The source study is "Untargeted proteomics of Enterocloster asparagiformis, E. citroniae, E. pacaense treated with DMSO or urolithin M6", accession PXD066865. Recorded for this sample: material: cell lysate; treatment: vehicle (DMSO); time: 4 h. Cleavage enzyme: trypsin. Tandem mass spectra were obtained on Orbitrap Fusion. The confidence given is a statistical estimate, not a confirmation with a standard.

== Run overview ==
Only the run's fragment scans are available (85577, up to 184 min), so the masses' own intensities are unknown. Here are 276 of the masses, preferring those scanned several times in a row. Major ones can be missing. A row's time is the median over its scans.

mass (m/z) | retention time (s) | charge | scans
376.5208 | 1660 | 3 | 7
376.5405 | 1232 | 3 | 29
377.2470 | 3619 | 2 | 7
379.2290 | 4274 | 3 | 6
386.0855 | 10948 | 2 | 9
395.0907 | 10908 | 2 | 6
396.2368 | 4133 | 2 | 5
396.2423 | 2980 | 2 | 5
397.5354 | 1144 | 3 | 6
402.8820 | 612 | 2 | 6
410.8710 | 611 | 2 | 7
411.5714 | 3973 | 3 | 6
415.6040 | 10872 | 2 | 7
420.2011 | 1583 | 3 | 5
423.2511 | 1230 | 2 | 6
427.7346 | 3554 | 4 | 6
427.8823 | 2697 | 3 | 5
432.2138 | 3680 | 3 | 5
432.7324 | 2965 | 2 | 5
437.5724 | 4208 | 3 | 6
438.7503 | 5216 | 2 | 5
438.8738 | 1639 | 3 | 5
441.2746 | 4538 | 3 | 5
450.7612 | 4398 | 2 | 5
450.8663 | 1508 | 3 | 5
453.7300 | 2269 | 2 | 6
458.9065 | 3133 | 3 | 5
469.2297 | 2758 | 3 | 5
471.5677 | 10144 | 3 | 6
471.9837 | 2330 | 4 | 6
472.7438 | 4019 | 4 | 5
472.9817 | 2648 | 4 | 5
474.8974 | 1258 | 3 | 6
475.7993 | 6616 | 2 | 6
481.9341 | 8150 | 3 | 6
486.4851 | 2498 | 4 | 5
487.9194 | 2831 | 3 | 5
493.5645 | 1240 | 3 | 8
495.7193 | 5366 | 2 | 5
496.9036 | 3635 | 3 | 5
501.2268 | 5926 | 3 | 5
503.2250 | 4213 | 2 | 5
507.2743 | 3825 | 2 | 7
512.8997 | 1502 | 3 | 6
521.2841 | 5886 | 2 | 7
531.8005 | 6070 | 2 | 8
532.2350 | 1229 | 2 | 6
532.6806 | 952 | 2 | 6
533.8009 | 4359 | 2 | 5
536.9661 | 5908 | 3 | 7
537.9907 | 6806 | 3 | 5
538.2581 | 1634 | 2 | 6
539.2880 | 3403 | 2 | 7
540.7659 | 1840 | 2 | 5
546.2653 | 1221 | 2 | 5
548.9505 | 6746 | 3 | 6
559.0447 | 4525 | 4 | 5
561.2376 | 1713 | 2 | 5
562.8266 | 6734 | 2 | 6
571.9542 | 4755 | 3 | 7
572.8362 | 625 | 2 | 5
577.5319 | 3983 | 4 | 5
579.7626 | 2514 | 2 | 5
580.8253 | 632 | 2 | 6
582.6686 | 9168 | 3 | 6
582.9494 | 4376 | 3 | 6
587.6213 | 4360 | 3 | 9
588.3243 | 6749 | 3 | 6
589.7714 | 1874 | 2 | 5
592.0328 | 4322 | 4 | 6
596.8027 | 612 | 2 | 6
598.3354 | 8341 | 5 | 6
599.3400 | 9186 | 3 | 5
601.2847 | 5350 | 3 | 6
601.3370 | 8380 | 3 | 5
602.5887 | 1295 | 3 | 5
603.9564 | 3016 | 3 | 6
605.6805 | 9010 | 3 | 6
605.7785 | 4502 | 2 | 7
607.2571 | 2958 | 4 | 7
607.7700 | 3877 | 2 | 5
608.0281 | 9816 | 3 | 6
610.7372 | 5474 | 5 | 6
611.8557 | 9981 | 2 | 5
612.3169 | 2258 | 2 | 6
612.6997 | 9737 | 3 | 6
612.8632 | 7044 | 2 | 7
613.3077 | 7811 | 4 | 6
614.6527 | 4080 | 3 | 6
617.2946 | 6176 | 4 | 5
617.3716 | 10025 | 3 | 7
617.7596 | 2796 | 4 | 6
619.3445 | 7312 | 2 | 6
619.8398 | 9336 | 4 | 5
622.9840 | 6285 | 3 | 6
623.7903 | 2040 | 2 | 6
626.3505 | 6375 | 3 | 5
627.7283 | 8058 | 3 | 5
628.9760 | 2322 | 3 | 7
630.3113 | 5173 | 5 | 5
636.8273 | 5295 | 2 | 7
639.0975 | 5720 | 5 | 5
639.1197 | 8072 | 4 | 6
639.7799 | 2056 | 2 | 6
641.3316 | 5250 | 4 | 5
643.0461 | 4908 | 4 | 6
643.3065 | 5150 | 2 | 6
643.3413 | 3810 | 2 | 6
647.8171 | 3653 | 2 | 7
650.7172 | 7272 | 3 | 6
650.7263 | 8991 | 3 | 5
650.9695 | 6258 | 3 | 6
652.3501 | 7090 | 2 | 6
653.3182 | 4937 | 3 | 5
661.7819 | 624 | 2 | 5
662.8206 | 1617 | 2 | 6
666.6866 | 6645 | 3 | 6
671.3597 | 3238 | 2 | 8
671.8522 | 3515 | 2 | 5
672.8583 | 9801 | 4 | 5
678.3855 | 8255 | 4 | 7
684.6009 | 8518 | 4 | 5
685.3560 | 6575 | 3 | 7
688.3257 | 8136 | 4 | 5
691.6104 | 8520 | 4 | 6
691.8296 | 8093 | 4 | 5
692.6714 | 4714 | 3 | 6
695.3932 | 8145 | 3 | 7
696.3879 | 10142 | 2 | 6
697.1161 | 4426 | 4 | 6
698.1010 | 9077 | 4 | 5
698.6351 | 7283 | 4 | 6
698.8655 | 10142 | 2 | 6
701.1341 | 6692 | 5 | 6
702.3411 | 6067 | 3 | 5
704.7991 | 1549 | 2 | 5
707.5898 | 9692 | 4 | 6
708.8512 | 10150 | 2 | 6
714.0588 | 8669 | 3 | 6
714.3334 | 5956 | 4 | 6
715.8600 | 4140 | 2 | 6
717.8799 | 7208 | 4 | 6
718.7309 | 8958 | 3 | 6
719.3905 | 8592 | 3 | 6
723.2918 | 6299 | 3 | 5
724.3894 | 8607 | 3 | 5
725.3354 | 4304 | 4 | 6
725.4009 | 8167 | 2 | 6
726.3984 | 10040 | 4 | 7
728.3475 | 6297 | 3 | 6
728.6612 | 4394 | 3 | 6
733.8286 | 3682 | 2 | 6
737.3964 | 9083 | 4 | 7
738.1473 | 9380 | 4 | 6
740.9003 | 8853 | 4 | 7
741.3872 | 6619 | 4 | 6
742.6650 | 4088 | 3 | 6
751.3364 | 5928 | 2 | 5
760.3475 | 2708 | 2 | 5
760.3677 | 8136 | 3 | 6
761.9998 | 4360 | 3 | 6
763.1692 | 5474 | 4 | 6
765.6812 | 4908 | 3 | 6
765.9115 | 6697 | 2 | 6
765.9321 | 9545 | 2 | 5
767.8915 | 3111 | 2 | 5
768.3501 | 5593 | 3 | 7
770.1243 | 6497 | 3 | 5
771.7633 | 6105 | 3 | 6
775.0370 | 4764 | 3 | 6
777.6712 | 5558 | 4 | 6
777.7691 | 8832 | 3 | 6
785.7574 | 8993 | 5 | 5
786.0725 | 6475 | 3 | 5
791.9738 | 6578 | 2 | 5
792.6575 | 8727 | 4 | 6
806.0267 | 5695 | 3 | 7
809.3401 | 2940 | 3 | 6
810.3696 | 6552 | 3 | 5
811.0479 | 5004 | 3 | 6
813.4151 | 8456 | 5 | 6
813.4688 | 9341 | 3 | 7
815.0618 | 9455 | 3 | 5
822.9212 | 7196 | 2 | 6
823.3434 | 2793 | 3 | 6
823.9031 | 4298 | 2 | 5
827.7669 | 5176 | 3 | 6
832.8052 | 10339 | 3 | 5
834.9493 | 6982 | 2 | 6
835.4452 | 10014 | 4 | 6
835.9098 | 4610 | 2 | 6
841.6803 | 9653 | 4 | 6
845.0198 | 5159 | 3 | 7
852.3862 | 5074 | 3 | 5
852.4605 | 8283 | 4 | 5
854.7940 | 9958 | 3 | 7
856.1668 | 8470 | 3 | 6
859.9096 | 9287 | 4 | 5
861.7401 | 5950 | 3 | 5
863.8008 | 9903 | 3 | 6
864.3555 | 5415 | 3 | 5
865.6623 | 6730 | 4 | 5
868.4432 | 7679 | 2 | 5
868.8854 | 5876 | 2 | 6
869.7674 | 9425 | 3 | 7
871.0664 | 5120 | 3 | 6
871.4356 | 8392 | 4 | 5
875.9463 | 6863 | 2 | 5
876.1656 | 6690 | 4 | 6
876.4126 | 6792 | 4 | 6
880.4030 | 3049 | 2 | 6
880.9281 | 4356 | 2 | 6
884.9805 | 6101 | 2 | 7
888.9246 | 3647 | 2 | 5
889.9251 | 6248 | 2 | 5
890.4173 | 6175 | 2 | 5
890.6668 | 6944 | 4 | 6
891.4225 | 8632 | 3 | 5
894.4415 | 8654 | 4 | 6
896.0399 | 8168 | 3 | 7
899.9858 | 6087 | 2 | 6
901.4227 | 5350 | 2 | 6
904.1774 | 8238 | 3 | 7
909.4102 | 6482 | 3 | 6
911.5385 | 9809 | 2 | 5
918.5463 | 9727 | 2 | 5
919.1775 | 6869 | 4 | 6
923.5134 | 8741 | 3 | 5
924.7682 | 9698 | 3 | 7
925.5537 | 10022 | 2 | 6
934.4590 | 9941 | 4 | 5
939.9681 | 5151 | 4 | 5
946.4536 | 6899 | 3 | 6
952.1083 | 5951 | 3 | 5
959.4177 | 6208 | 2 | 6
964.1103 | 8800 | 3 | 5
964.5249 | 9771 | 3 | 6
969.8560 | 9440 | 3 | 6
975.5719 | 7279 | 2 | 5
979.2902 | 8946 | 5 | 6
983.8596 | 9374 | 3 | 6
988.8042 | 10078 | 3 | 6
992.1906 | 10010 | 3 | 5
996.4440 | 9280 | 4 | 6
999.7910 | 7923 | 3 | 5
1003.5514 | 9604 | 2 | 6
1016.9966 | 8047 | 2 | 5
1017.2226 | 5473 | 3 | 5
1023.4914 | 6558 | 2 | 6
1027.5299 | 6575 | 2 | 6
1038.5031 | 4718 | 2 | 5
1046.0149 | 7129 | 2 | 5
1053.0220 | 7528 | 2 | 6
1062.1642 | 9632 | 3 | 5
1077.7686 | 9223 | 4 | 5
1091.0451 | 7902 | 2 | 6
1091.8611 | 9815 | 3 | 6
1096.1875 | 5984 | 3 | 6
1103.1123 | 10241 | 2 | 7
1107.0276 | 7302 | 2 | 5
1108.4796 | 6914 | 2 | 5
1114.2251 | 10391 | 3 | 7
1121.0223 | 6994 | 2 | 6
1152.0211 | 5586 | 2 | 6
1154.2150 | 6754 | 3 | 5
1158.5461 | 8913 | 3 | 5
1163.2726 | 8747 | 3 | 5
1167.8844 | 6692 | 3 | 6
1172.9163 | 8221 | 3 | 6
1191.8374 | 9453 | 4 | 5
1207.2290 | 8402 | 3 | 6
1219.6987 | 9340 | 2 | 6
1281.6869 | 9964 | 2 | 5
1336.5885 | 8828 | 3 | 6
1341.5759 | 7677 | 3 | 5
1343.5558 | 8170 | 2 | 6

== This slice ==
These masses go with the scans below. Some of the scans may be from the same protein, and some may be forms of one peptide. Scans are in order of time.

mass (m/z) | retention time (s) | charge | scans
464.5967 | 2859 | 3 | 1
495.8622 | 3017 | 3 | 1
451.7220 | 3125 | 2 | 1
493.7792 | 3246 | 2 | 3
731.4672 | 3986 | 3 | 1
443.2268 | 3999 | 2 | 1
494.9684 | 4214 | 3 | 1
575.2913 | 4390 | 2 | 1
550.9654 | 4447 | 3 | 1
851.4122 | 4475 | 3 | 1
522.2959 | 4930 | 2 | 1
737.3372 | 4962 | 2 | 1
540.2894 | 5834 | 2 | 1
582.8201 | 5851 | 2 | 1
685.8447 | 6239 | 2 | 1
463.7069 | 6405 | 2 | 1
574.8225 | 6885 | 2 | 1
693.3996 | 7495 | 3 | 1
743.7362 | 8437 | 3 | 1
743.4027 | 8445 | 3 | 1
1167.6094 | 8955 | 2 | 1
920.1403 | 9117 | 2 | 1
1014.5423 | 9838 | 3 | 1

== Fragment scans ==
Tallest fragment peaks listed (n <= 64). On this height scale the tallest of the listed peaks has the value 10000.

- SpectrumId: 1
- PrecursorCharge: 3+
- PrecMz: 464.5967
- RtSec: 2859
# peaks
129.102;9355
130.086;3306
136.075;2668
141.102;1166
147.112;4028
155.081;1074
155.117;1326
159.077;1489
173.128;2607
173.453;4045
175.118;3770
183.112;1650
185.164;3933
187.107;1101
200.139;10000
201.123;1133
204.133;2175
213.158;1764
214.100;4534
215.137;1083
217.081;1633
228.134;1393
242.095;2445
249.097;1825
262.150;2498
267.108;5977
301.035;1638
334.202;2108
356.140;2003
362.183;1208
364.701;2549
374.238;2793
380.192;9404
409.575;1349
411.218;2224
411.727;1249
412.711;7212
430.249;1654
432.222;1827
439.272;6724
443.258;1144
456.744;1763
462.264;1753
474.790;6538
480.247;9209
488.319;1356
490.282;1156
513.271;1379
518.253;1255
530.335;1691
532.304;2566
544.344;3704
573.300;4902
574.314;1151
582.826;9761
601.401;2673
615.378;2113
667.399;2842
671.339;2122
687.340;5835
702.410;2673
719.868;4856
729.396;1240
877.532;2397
Possible identities: {"NITDAPIHVQKR": "99%"}
From: ATP-binding cassette domain-containing protein (ABID13_001843, A0AA41KAE4, Enterocloster citroniae)
Matched peaks:
- a2, 200.14
- y10++, 582.83
- y7++, 439.27
- y8++, 474.79
- y1, 175.12
- y5, 667.40
- y9++, 532.30
- y7, 877.53
- y5++, 334.20
- y4, 530.34
- b2, 228.13
- y10-NH3++, 574.31

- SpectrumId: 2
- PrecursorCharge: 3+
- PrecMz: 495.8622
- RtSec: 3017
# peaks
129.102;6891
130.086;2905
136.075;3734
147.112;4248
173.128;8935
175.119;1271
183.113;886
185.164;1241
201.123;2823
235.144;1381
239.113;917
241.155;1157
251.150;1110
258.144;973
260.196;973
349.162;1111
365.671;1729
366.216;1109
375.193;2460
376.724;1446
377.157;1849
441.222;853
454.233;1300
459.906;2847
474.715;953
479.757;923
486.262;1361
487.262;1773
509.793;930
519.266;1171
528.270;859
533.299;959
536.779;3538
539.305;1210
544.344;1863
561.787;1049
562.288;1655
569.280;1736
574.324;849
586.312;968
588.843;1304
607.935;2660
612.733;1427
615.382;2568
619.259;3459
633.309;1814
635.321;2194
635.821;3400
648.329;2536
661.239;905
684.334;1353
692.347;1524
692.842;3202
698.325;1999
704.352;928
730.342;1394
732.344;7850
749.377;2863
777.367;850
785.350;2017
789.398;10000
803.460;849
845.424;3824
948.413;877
Possible identities: {"FNC[+58.0055]DYSEGAHER": "90%"}
From: Threonine aldolase (ABID13_001024, A0ABV2FTT1, Enterocloster citroniae)
Matched peaks:
- Y immonium, 136.08
- y7, 785.35
- y6, 698.33
- y5, 569.28
- y10++, 612.73
- y1, 175.12
- y8++, 474.72
- y11-NH3++, 661.24
- y8, 948.41
- y3, 441.22

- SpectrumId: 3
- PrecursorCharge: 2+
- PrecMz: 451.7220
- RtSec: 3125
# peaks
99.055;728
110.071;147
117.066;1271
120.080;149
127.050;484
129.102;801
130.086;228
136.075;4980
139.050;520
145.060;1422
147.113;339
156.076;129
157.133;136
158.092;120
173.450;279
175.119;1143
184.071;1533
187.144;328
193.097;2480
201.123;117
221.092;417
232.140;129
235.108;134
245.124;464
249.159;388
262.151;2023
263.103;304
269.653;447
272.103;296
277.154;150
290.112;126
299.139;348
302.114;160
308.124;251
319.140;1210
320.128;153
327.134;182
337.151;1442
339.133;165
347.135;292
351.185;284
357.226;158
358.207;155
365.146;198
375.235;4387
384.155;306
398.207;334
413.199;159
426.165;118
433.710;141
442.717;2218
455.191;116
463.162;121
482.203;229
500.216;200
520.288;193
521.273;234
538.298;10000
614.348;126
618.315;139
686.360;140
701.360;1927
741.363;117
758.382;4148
Possible identities: {"GSGYYISR": "99%"}
From: V-type ATP synthase alpha chain (atpA, A0AA41FE14, Enterocloster citroniae)
Matched peaks:
- y4, 538.30
- Y immonium, 136.08
- y3, 375.24
- y6, 758.38
- internal GY-CO, 193.10
- p-H2O++, 442.72
- y2, 262.15
- y5, 701.36
- b3-H2O, 184.07
- a4, 337.15
- b2, 145.06
- a2, 117.07
- y1, 175.12
- b2-H2O, 127.05
- y2-NH3, 245.12
- y4++, 269.65
- internal GY, 221.09
- internal YI-CO, 249.16
- internal YY-CO, 299.14
- internal GYY, 384.16
- b4-H2O, 347.14
- y5++, 351.19
- internal SGY, 308.12
- y4-NH3, 521.27
- b4, 365.15
- y4-H2O, 520.29
- internal YY, 327.13
- y3-H2O, 357.23
- y3-NH3, 358.21
- internal YI, 277.15
- internal SGY-H2O, 290.11
- y1-NH3, 158.09
- internal IS, 201.12
- y6-NH3, 741.36

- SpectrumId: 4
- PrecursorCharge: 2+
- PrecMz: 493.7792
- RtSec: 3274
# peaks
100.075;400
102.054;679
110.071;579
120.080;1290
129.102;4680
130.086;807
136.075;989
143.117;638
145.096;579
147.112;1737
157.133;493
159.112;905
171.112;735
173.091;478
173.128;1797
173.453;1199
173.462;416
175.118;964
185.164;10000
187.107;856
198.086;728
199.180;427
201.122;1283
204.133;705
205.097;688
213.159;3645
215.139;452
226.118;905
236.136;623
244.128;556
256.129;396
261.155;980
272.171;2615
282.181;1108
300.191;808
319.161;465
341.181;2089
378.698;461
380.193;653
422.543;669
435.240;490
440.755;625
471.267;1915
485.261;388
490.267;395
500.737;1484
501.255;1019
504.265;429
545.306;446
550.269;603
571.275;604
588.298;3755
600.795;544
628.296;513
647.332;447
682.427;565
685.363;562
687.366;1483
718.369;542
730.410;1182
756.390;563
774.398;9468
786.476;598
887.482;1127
Possible identities: {"VLSLPSADGK": "99%"}
From: Threonine aldolase (ABID13_001024, A0ABV2FTT1, Enterocloster citroniae)
Matched peaks:
- a2, 185.16
- y8, 774.40
- y1-H2O, 129.10
- b2, 213.16
- internal LS-CO, 173.13
- y1, 147.11
- y7, 687.37
- internal LS, 201.12
- y9, 887.48
- b3-H2O, 282.18
- y2-NH3, 187.11
- b3, 300.19
- y1-NH3, 130.09
- y2, 204.13
- y8-H2O, 756.39
- y9-H2O++, 435.24
- y3, 319.16
- y8-H2O++, 378.70
- internal PSA, 256.13
- p-NH3++, 485.26

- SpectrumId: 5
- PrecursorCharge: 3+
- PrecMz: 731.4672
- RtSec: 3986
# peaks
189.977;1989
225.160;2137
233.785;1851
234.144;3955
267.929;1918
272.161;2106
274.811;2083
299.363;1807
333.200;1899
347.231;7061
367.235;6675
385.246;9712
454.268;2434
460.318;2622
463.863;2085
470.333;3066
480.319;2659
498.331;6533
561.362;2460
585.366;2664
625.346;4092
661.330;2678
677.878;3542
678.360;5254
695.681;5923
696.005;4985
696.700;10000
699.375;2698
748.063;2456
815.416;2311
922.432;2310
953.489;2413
Possible identities: no peptide assigned

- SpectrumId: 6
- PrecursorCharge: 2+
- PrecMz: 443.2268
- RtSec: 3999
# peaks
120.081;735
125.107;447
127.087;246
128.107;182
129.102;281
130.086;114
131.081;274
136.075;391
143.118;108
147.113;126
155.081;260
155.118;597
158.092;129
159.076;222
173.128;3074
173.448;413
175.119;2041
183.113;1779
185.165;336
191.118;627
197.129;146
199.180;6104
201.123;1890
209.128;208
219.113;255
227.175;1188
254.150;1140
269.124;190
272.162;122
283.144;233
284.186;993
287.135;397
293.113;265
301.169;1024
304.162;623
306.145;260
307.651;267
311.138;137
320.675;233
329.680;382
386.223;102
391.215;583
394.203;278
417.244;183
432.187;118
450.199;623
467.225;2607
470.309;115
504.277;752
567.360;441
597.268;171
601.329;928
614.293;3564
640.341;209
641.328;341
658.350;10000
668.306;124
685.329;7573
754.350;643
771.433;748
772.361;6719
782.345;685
Possible identities: {"LSAFYER": "99%"}
From: V-type ATP synthase alpha chain (atpA, A0AA41FE14, Enterocloster citroniae)
Matched peaks:
- y5, 685.33
- y6, 772.36
- y4, 614.29
- a2, 173.13
- y3, 467.23
- y1, 175.12
- b2, 201.12
- b2-H2O, 183.11
- b3-H2O, 254.15
- F immonium, 120.08
- y6-H2O, 754.35
- internal AF-CO, 191.12
- y2, 304.16
- y3-NH3, 450.20
- y2-NH3, 287.14
- Y immonium, 136.08
- internal SA-CO, 131.08
- y4++, 307.65
- internal YE, 293.11
- internal SAF, 306.15
- internal AF, 219.11
- internal FY-CO, 283.14
- internal SA, 159.08
- y4-NH3, 597.27
- internal FY, 311.14
- y1-NH3, 158.09
- y5-NH3, 668.31
- b3, 272.16
Likely interfering peptide: LIGPSIER/2 at m/z 442.76, with b2 227.18, y3 417.24, y4 504.28, y5 601.33, y6 658.35, y7 771.43

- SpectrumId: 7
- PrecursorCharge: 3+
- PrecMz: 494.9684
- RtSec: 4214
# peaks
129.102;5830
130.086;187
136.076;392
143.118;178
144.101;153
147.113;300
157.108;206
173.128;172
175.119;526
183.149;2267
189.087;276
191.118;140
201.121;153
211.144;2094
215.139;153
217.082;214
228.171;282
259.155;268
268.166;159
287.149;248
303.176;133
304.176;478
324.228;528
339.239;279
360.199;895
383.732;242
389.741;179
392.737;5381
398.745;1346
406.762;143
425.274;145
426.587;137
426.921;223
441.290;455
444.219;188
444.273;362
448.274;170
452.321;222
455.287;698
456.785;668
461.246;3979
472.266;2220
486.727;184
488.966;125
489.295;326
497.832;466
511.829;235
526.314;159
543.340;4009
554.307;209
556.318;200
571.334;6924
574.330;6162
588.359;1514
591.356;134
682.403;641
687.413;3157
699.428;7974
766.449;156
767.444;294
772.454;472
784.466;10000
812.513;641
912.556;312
Possible identities: {"RFPAVKPLITGQR": "99%"}
From: V-type ATP synthase alpha chain (atpA, A0AA41FE14, Enterocloster citroniae)
Matched peaks:
- y7, 784.47
- b6, 699.43
- b5, 571.33
- y5, 574.33
- y7++, 392.74
- a5, 543.34
- y4, 461.25
- y6, 687.41
- internal PL-CO, 183.15
- b4, 472.27
- internal PL, 211.14
- b7++, 398.75
- y3, 360.20
- b8++, 455.29
- y8++, 456.79
- b6-NH3, 682.40
- internal PLI, 324.23
- y1, 175.12
- b2, 304.18
- a4, 444.27
- p-NH3+++, 489.30
- y8, 912.56
- y7-NH3, 767.44
- internal VK, 228.17
- internal KPL, 339.24
- b2-NH3, 287.15
- y7-H2O++, 383.73
- b9++, 511.83
- internal KPLI, 452.32
- b5-NH3, 554.31
- y1-H2O, 157.11
- y5-H2O, 556.32
- y4-NH3, 444.22
- b7-H2O++, 389.74
- y8-NH3++, 448.27
- internal PAV, 268.17
- y7-H2O, 766.45
- internal IT, 215.14
- b3++, 201.12
- internal PLIT, 425.27
- y2, 303.18
- p-H2O+++, 488.97

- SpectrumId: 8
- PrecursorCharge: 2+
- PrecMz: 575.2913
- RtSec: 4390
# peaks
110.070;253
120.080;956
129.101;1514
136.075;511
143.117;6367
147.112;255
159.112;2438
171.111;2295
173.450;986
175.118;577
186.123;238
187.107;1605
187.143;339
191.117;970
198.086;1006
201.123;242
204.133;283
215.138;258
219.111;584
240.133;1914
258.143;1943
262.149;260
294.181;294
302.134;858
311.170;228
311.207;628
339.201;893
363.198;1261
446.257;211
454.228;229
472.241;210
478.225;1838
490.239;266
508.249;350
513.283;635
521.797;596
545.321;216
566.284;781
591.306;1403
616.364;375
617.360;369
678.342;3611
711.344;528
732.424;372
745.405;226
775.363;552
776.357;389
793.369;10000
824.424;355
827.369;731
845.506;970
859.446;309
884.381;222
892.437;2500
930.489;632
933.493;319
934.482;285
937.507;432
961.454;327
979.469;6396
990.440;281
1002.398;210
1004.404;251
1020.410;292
Possible identities: {"GISVDSLDTSR": "99%"}
From: V-type ATP synthase alpha chain (atpA, A0AA41FE14, Enterocloster citroniae)
Matched peaks:
- y7, 793.37
- y9, 979.47
- a2, 143.12
- y6, 678.34
- y8, 892.44
- internal SV-CO, 159.11
- b2, 171.11
- b3, 258.14
- b3-H2O, 240.13
- y4, 478.23
- internal SV, 187.11
- y5, 591.31
- y3, 363.20
- b4-H2O, 339.20
- internal SVD, 302.13
- p-H2O++, 566.28
- y1, 175.12
- y7-H2O, 775.36
- y9-H2O, 961.45
- y9++, 490.24
- y2, 262.15
- internal IS, 201.12
- b5-H2O, 454.23
- b5, 472.24

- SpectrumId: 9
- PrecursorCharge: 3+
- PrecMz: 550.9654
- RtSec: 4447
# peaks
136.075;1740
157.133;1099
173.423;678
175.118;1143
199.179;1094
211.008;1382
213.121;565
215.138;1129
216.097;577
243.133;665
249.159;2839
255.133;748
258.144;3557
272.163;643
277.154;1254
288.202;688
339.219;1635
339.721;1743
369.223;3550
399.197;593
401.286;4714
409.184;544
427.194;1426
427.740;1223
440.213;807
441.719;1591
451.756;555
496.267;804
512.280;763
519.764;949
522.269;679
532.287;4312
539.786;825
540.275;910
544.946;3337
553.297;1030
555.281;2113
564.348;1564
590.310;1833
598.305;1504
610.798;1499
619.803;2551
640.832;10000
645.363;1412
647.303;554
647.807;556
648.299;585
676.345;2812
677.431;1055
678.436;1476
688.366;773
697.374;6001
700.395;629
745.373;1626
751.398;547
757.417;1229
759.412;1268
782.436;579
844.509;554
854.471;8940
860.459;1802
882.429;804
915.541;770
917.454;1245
Possible identities: {"SGLITTSHPGPEVLSR": "99%"}
From: ABC-ATPase domain-containing protein (WMQ36_25490, A0ABV1DD62, Enterocloster hominis)
Matched peaks:
- y12++, 640.83
- y8, 854.47
- y13++, 697.37
- b3, 258.14
- y11++, 590.31
- internal TTSH, 427.19
- y7, 757.42
- y8++, 427.74
- y1, 175.12
- y10++, 539.79
- y9++, 496.27
- y13-H2O++, 688.37
- y6, 700.40
- y15++, 782.44
Likely interfering peptide: ELTNIYPPR/2 at m/z 551.80, with b2 243.13, y3 369.22, y4 532.29, y6 759.41, y7 860.46

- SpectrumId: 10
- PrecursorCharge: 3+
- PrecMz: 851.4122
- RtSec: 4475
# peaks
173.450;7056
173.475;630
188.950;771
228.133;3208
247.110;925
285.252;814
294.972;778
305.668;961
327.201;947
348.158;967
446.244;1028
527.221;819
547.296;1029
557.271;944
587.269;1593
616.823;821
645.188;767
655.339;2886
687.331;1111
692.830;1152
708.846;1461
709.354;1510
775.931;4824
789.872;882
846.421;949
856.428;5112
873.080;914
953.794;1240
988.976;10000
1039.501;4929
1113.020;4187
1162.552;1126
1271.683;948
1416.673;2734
Possible identities: no peptide assigned

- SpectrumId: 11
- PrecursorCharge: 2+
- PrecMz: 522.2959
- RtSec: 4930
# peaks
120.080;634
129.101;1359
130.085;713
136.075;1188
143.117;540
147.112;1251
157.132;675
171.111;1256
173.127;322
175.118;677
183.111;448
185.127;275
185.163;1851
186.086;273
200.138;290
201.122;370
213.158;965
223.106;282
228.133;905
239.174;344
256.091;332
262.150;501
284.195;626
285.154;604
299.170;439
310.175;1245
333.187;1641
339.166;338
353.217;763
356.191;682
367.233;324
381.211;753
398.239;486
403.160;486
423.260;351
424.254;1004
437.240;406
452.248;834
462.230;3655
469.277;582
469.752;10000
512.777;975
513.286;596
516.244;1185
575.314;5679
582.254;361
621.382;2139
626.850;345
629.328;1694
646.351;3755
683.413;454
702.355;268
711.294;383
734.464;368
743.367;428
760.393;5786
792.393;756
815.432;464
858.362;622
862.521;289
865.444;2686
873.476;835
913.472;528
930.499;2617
Possible identities: {"LGLNALEASR": "99%"}
From: fructokinase (ABID13_001507, A0A3E2VJ31, Enterocloster citroniae)
Matched peaks:
- y7, 760.39
- y5, 575.31
- y6, 646.35
- y4, 462.23
- y9, 930.50
- y6-NH3, 629.33
- y3, 333.19
- b2, 171.11
- internal LN, 228.13
- y8, 873.48
- b5-NH3, 452.25
- b4-NH3, 381.21
- internal GLNA, 356.19
- y1, 175.12
- internal AL-CO, 157.13
- b3, 284.20
- internal GLN, 285.15
- p-H2O++, 513.29
- b5, 469.28
- a2, 143.12
- y9-NH3, 913.47
- y2, 262.15
- b4, 398.24
- internal LNA, 299.17
- y7-NH3, 743.37
- y8++, 437.24
- internal LN-CO, 200.14
- internal AL, 185.13
- internal NA, 186.09

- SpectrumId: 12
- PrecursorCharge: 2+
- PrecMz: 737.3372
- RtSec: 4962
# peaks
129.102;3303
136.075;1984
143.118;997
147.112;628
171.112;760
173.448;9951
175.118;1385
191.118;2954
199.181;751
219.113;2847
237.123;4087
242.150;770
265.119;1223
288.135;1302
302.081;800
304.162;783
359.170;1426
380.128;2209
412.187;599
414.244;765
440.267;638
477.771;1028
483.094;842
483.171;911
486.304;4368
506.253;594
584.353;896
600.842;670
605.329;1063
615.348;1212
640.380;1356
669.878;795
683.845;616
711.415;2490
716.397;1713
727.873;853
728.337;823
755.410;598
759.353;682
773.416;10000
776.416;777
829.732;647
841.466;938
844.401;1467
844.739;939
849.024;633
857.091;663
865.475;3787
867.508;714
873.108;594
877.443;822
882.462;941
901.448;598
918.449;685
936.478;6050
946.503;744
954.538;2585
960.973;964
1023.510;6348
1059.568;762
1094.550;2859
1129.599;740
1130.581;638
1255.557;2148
Possible identities: {"AFC[+58.0055]ASYGTEPITR": "90%"}
From: ABC-ATPase domain-containing protein (WMQ36_25490, A0ABV1DD62, Enterocloster hominis)
Matched peaks:
- y7, 773.42
- y9, 1023.51
- y8, 936.48
- y4, 486.30
- a2, 191.12
- y10, 1094.55
- b2, 219.11
- b3, 380.13
- y11, 1255.56
- Y immonium, 136.08
- y6, 716.40
- y1, 175.12
- y5, 615.35
- p-H2O++, 728.34
- y7-H2O, 755.41

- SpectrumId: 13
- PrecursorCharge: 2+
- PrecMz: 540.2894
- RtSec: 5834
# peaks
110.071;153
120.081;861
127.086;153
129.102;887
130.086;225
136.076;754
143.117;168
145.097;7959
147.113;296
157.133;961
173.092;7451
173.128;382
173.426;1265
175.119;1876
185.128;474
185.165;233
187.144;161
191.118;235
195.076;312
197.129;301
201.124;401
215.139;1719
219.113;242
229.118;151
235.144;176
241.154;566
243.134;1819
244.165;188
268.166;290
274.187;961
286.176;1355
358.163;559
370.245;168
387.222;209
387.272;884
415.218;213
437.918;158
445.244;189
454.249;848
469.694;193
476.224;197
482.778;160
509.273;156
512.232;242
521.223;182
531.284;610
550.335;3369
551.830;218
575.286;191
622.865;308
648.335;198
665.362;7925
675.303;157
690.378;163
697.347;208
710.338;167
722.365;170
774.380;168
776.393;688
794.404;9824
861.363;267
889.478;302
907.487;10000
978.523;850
Possible identities: {"TALEDYLVR": "99%"}
From: ABC-ATPase domain-containing protein (WMQ36_25490, A0ABV1DD62, Enterocloster hominis)
Matched peaks:
- y7, 907.49
- y6, 794.40
- a2, 145.10
- y5, 665.36
- b2, 173.09
- y4, 550.34
- y1, 175.12
- internal LE, 243.13
- internal LE-CO, 215.14
- b3, 286.18
- internal AL-CO, 157.13
- y2, 274.19
- y3, 387.27
- y8, 978.52
- y7++, 454.25
- Y immonium, 136.08
- y6-H2O, 776.39
- p-H2O++, 531.28
- internal LED, 358.16
- internal AL, 185.13
- y7-H2O, 889.48
- b3-H2O, 268.17
- b5-H2O, 512.23
- b4, 415.22
- a4, 387.22
- y5-NH3, 648.34
- y7-H2O++, 445.24
- internal LEDY, 521.22
- y3-NH3, 370.25
- b6-H2O, 675.30

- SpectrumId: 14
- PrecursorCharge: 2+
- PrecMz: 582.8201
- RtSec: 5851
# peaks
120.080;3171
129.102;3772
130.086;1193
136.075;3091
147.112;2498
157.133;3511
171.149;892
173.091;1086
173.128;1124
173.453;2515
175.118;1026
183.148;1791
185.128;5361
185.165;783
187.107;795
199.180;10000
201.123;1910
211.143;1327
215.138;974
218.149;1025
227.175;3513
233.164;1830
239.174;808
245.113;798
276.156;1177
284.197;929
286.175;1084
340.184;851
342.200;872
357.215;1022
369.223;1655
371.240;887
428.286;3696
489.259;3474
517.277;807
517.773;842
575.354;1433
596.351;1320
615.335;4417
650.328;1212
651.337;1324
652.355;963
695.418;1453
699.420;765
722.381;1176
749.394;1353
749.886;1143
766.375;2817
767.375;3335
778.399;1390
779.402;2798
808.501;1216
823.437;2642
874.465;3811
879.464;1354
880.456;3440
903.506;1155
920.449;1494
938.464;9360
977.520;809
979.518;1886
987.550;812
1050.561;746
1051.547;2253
Possible identities: {"ILDTM[Oxidation]FPLAK": "99%"}
From: V-type ATP synthase alpha chain (atpA, A0AA41FE14, Enterocloster citroniae)
Matched peaks:
- a2, 199.18
- y8, 938.46
- y8-CH4SO, 874.47
- y1-H2O, 129.10
- y4, 428.29
- b2, 227.18
- F immonium, 120.08
- y7, 823.44
- y1, 147.11
- y9, 1051.55
- y2-NH3, 201.12
- y8-H2O, 920.45
- y5, 575.35
- y1-NH3, 130.09
- y2, 218.15
- b3, 342.20
- y9-CH4SO, 987.55
- y9-H2O++, 517.28

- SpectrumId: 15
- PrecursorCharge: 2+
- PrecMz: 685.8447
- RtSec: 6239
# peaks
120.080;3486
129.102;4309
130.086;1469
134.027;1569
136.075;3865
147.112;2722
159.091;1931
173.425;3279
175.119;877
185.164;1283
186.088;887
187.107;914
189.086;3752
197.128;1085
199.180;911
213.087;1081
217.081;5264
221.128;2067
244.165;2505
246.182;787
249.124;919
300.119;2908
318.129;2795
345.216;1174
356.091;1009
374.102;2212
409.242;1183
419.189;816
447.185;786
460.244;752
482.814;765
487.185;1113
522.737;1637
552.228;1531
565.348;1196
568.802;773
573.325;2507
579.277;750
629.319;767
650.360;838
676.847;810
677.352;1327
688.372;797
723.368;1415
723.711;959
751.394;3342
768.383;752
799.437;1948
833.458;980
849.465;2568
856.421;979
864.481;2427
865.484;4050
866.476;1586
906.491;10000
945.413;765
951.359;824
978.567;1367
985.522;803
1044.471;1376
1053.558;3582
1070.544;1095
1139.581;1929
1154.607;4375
Possible identities: {"SETFGYILDTPK": "99%"}
From: fructokinase (ABID13_001507, A0A3E2VJ31, Enterocloster citroniae)
Matched peaks:
- y8, 906.49
- b2, 217.08
- y10, 1154.61
- y1-H2O, 129.10
- Y immonium, 136.08
- a2, 189.09
- y9, 1053.56
- F immonium, 120.08
- b3-H2O, 300.12
- b3, 318.13
- y1, 147.11
- y7, 849.47
- y5, 573.33
- y2, 244.17
- internal TF-CO, 221.13
- y1-NH3, 130.09
- y3, 345.22
- internal TF, 249.12
- b4-H2O, 447.19
- y10-H2O++, 568.80
- y4, 460.24

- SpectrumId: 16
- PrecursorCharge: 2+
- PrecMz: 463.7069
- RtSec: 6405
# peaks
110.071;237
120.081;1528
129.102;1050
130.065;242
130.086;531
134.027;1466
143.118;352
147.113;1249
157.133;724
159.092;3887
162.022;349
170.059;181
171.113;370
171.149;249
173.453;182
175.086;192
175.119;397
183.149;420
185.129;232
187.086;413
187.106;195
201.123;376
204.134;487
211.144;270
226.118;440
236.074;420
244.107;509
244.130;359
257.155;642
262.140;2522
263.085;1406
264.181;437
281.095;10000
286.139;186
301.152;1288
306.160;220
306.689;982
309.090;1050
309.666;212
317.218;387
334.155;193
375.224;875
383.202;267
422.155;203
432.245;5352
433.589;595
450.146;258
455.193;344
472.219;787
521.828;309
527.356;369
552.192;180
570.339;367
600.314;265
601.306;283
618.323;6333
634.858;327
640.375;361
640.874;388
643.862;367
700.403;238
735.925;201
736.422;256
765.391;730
Possible identities: {"C[+58.0055]FWGLDK": "90%"}
From: V-type ATP synthase alpha chain (atpA, A0AA41FE14, Enterocloster citroniae)
Matched peaks:
- a2, 281.10
- y5, 618.32
- y4, 432.25
- W immonium, 159.09
- y2, 262.14
- F immonium, 120.08
- a1, 134.03
- y5-NH3++, 301.15
- y1, 147.11
- y1-H2O, 129.10
- b2, 309.09
- y3, 375.22
- internal WGLD, 472.22
- y6, 765.39
- y1-NH3, 130.09
- internal WG, 244.11
- internal GL, 171.11
- y2-H2O, 244.13
- internal GL-CO, 143.12
- p-NH3++, 455.19
- y6++, 383.20
- y5-H2O, 600.31
- internal FW-CO, 306.16
- y5++, 309.67
- internal FW, 334.16
- internal GLD, 286.14
- b4, 552.19

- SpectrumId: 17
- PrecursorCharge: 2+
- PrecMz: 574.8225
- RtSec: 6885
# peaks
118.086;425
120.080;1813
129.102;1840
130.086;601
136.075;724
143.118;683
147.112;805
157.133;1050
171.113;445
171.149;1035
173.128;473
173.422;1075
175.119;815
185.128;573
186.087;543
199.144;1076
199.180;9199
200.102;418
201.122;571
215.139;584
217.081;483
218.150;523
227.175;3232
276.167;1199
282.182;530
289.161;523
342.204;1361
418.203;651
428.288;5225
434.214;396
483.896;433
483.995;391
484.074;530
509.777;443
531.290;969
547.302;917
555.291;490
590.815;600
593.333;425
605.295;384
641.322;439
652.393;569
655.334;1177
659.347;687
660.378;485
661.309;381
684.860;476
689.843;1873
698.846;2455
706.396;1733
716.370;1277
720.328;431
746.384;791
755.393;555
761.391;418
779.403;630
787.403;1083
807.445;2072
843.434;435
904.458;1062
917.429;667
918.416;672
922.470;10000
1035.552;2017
Relative to scan 14, this peptide measures about 16.00 Da lighter. The peaks in common include that scan's b2, b3, y1, y2 and y4. Moved by the same mass: that scan's y7 to 807.45, y8 to 922.47, y9 to 1035.55.
Possible identities: {"ILDTMFPLAK": "99%"}
From: V-type ATP synthase alpha chain (atpA, A0AA41FE14, Enterocloster citroniae)
Matched peaks:
- y8, 922.47
- a2, 199.18
- y4, 428.29
- b2, 227.18
- y7, 807.45
- y9, 1035.55
- y1-H2O, 129.10
- F immonium, 120.08
- y6, 706.40
- b3, 342.20
- y8-H2O, 904.46
- internal LA-CO, 157.13
- y1, 147.11
- y1-NH3, 130.09
- internal LA, 185.13
- y2-NH3, 201.12
- internal PLA, 282.18
- y2, 218.15
- internal DT, 217.08

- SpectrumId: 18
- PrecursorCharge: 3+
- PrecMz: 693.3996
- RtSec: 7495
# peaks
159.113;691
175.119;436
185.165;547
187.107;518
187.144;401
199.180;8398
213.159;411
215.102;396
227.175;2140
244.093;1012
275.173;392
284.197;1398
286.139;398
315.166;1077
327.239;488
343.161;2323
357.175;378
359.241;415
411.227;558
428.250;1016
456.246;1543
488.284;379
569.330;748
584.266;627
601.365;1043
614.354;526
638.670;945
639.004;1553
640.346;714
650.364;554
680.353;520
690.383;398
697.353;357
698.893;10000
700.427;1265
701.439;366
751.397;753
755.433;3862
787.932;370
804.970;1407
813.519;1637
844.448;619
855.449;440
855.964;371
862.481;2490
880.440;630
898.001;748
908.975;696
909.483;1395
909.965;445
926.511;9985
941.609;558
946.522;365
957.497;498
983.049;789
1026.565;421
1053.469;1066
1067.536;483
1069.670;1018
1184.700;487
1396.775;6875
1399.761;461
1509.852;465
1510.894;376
Possible identities: {"LIGADVLPDDQKLVLEIAR": "99%"}
From: a variant or close relative of V-type ATP synthase alpha chain (atpA, A0AA41FE14, Enterocloster citroniae)
Matched peaks:
- y12++, 698.89
- y17++, 926.51
- a2, 199.18
- y12, 1396.78
- y13++, 755.43
- y15++, 862.48
- internal GADV, 343.16
- b2, 227.18
- y7, 813.52
- y14++, 804.97
- b3, 284.20
- y6, 700.43
- y5, 601.37
- y9, 1069.67
- internal DQ, 244.09
- y18++, 983.05
- b6, 569.33
- y16++, 898.00
- internal PDDQK, 584.27
- y8, 941.61
- y11++, 650.36
- internal VL-CO, 185.17
- internal DV-CO, 187.11
- y10, 1184.70
- y13, 1509.85
- y1, 175.12
- y3, 359.24
- internal VL, 213.16
- internal ADV, 286.14
- y12-NH3++, 690.38
- internal DV, 215.10
- y4, 488.28
- internal IGAD, 357.18
- internal PDDQKL, 697.35

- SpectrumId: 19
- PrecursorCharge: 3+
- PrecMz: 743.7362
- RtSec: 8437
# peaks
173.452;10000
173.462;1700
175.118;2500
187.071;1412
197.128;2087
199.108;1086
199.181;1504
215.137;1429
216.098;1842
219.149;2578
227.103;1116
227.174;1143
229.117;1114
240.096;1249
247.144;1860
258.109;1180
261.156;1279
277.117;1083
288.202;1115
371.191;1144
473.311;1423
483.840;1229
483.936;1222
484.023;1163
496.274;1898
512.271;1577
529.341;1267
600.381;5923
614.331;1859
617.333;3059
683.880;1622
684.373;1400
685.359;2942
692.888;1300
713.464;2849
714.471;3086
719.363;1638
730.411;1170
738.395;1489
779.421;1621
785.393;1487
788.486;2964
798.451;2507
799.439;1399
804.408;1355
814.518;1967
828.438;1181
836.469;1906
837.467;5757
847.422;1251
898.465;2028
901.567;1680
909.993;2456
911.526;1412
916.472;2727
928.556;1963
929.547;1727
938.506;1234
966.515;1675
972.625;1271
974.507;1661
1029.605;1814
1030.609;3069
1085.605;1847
Possible identities: {"FVEQLIDPEQTNTLAQILR as its M+1 isotope": "99%"}
From: ABC-ATPase domain-containing protein (WMQ36_25490, A0ABV1DD62, Enterocloster hominis)
Matched peaks:
- y5, 600.38
- y6 isotope, 714.47
- y9 isotope, 1030.61
- b5, 617.33
- y6, 713.46
- a2, 219.15
- y1, 175.12
- y7, 814.52
- y8, 928.56
- b2, 247.14
- y9, 1029.61
- y8-NH3, 911.53
- y4, 529.34
- b6, 730.41
- internal EQL, 371.19
- y2, 288.20

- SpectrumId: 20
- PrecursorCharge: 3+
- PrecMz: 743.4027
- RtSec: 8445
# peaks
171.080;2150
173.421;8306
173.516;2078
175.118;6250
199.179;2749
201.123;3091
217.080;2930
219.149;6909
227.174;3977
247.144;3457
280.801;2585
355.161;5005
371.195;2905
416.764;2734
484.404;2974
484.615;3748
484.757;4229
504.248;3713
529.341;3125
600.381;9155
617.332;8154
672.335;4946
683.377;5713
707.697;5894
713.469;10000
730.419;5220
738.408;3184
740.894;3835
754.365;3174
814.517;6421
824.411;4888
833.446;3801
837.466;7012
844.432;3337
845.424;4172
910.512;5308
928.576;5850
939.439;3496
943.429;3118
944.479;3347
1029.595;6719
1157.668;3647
Possible identities: {"FVEQLIDPEQTNTLAQILR": "99%"}
From: ABC-ATPase domain-containing protein (WMQ36_25490, A0ABV1DD62, Enterocloster hominis)
Matched peaks:
- y6, 713.47
- y5, 600.38
- b5, 617.33
- a2, 219.15
- y9, 1029.60
- y7, 814.52
- y1, 175.12
- y12-H2O++, 683.38
- b6, 730.42
- internal PEQ, 355.16
- b7, 845.42
- internal LI, 227.17
- y13-H2O++, 740.89
- b4, 504.25
- y10, 1157.67
- b2, 247.14
- y4, 529.34
- internal EQL, 371.20
- internal LI-CO, 199.18

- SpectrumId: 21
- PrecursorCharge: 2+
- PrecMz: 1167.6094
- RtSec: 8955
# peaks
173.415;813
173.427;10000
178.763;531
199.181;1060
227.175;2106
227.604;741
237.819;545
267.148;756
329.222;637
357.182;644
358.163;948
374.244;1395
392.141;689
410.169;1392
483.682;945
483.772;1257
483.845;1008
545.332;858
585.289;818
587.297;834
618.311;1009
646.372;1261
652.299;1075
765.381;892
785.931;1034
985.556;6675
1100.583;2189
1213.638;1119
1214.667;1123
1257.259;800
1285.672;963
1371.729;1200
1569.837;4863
Possible identities: {"ILFFDEPTSALDPELTGEVLK": "90%"}
From: ATP-binding cassette domain-containing protein (ABID13_001843, A0AA41KAE4, Enterocloster citroniae)
Matched peaks:
- y9, 985.56
- y15, 1569.84
- y10, 1100.58
- b2, 227.18
- b3, 374.24
- internal FFD, 410.17
- y6, 646.37
- y13, 1371.73
- a2, 199.18
- b6, 765.38
- y5, 545.33
- internal PTSALD, 585.29

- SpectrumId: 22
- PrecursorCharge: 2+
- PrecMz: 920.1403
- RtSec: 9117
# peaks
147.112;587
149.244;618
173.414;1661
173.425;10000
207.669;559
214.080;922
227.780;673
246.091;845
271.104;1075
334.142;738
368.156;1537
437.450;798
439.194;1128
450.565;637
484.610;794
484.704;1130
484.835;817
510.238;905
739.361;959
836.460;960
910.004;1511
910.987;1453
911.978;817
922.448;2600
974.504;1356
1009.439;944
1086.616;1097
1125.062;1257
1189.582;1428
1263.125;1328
Possible identities: no peptide assigned

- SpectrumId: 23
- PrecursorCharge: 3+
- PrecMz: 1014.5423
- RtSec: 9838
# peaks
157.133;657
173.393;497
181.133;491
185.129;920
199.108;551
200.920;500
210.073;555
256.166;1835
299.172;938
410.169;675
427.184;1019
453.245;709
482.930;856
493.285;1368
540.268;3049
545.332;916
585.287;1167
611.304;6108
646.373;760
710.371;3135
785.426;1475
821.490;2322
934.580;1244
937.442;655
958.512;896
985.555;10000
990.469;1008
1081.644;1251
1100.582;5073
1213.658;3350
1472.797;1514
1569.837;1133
Compared with scan 21, the neutral mass is about 707.40 Da heavier. Recurring here: that scan's y5, y6, y9 and y10. Moved by the same mass: scan 21's b2 to 934.58 (b9 here), b3 to 1081.64 (b10 here), b6 to 1472.80 (b13 here).
Possible identities: {"ALALNPQILFFDEPTSALDPELTGEVLK": "90%"}
From: a variant or close relative of ATP-binding cassette domain-containing protein (ABID13_001843, A0AA41KAE4, Enterocloster citroniae)
Matched peaks:
- y9, 985.56
- y10, 1100.58
- y11, 1213.66
- b8, 821.49
- b3, 256.17
- b13, 1472.80
- y15++, 785.43
- y9++, 493.29
- b10, 1081.64
- b9, 934.58
- internal PTSALD, 585.29
- b14, 1569.84
- internal ALN, 299.17
- b2, 185.13
- y5, 545.33
- y6, 646.37
- internal LNPQ, 453.25
- internal FFD, 410.17
- a2, 157.13
- internal PT, 199.11

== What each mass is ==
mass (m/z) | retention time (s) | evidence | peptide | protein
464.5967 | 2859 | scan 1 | NITDAPIHVQKR | ATP-binding cassette domain-containing protein (A0AA41KAE4)
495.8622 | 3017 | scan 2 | FNC[+58.0055]DYSEGAHER | Threonine aldolase (A0ABV2FTT1)
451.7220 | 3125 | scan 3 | GSGYYISR | atpA
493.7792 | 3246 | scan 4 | VLSLPSADGK | Threonine aldolase (A0ABV2FTT1)
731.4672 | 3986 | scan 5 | unknown | -
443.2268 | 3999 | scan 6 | LSAFYER | atpA
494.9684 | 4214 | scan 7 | RFPAVKPLITGQR | atpA
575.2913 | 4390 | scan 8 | GISVDSLDTSR | atpA
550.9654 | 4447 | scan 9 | SGLITTSHPGPEVLSR | ABC-ATPase domain-containing protein (A0ABV1DD62)
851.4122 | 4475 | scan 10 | unknown | -
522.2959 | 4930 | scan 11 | LGLNALEASR | fructokinase (A0A3E2VJ31)
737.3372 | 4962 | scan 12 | AFC[+58.0055]ASYGTEPITR | ABC-ATPase domain-containing protein (A0ABV1DD62)
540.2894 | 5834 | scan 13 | TALEDYLVR | ABC-ATPase domain-containing protein (A0ABV1DD62)
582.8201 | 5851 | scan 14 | ILDTM[Oxidation]FPLAK | atpA
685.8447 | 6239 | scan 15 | SETFGYILDTPK | fructokinase (A0A3E2VJ31)
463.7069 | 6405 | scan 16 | C[+58.0055]FWGLDK | atpA
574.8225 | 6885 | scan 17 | ILDTMFPLAK | atpA
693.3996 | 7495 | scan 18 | LIGADVLPDDQKLVLEIAR | a variant or close relative of atpA
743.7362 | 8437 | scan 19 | FVEQLIDPEQTNTLAQILR as its M+1 isotope | ABC-ATPase domain-containing protein (A0ABV1DD62)
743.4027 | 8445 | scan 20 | FVEQLIDPEQTNTLAQILR | ABC-ATPase domain-containing protein (A0ABV1DD62)
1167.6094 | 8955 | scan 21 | ILFFDEPTSALDPELTGEVLK | ATP-binding cassette domain-containing protein (A0AA41KAE4)
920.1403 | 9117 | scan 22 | unknown | -
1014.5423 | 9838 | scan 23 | ALALNPQILFFDEPTSALDPELTGEVLK | a variant or close relative of ATP-binding cassette domain-containing protein (A0AA41KAE4)

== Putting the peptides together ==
- Scans 1, 21 and 23: 3 peptides of ATP-binding cassette domain-containing protein (ABID13_001843, A0AA41KAE4, Enterocloster citroniae) or of its close relatives.
- Scans 2 and 4: 2 peptides of Threonine aldolase (ABID13_001024, A0ABV2FTT1, Enterocloster citroniae). These scans cover residues 15-26 and 113-122 of its 355 residues.
- Scans 3, 6, 7, 8, 14, 16, 17 and 18: 7 peptides of V-type ATP synthase alpha chain (atpA, A0AA41FE14, Enterocloster citroniae) or of its close relatives.
- Scans 9, 12, 13, 19 and 20: 4 peptides of ABC-ATPase domain-containing protein (WMQ36_25490, A0ABV1DD62, Enterocloster hominis). These scans cover residues 76-84, 103-118, 429-441 and 574-592 of its 651 residues.
- Scans 11 and 15: 2 peptides of fructokinase (ABID13_001507, A0A3E2VJ31, Enterocloster citroniae). These scans cover residues 68-79 and 283-292 of its 292 residues.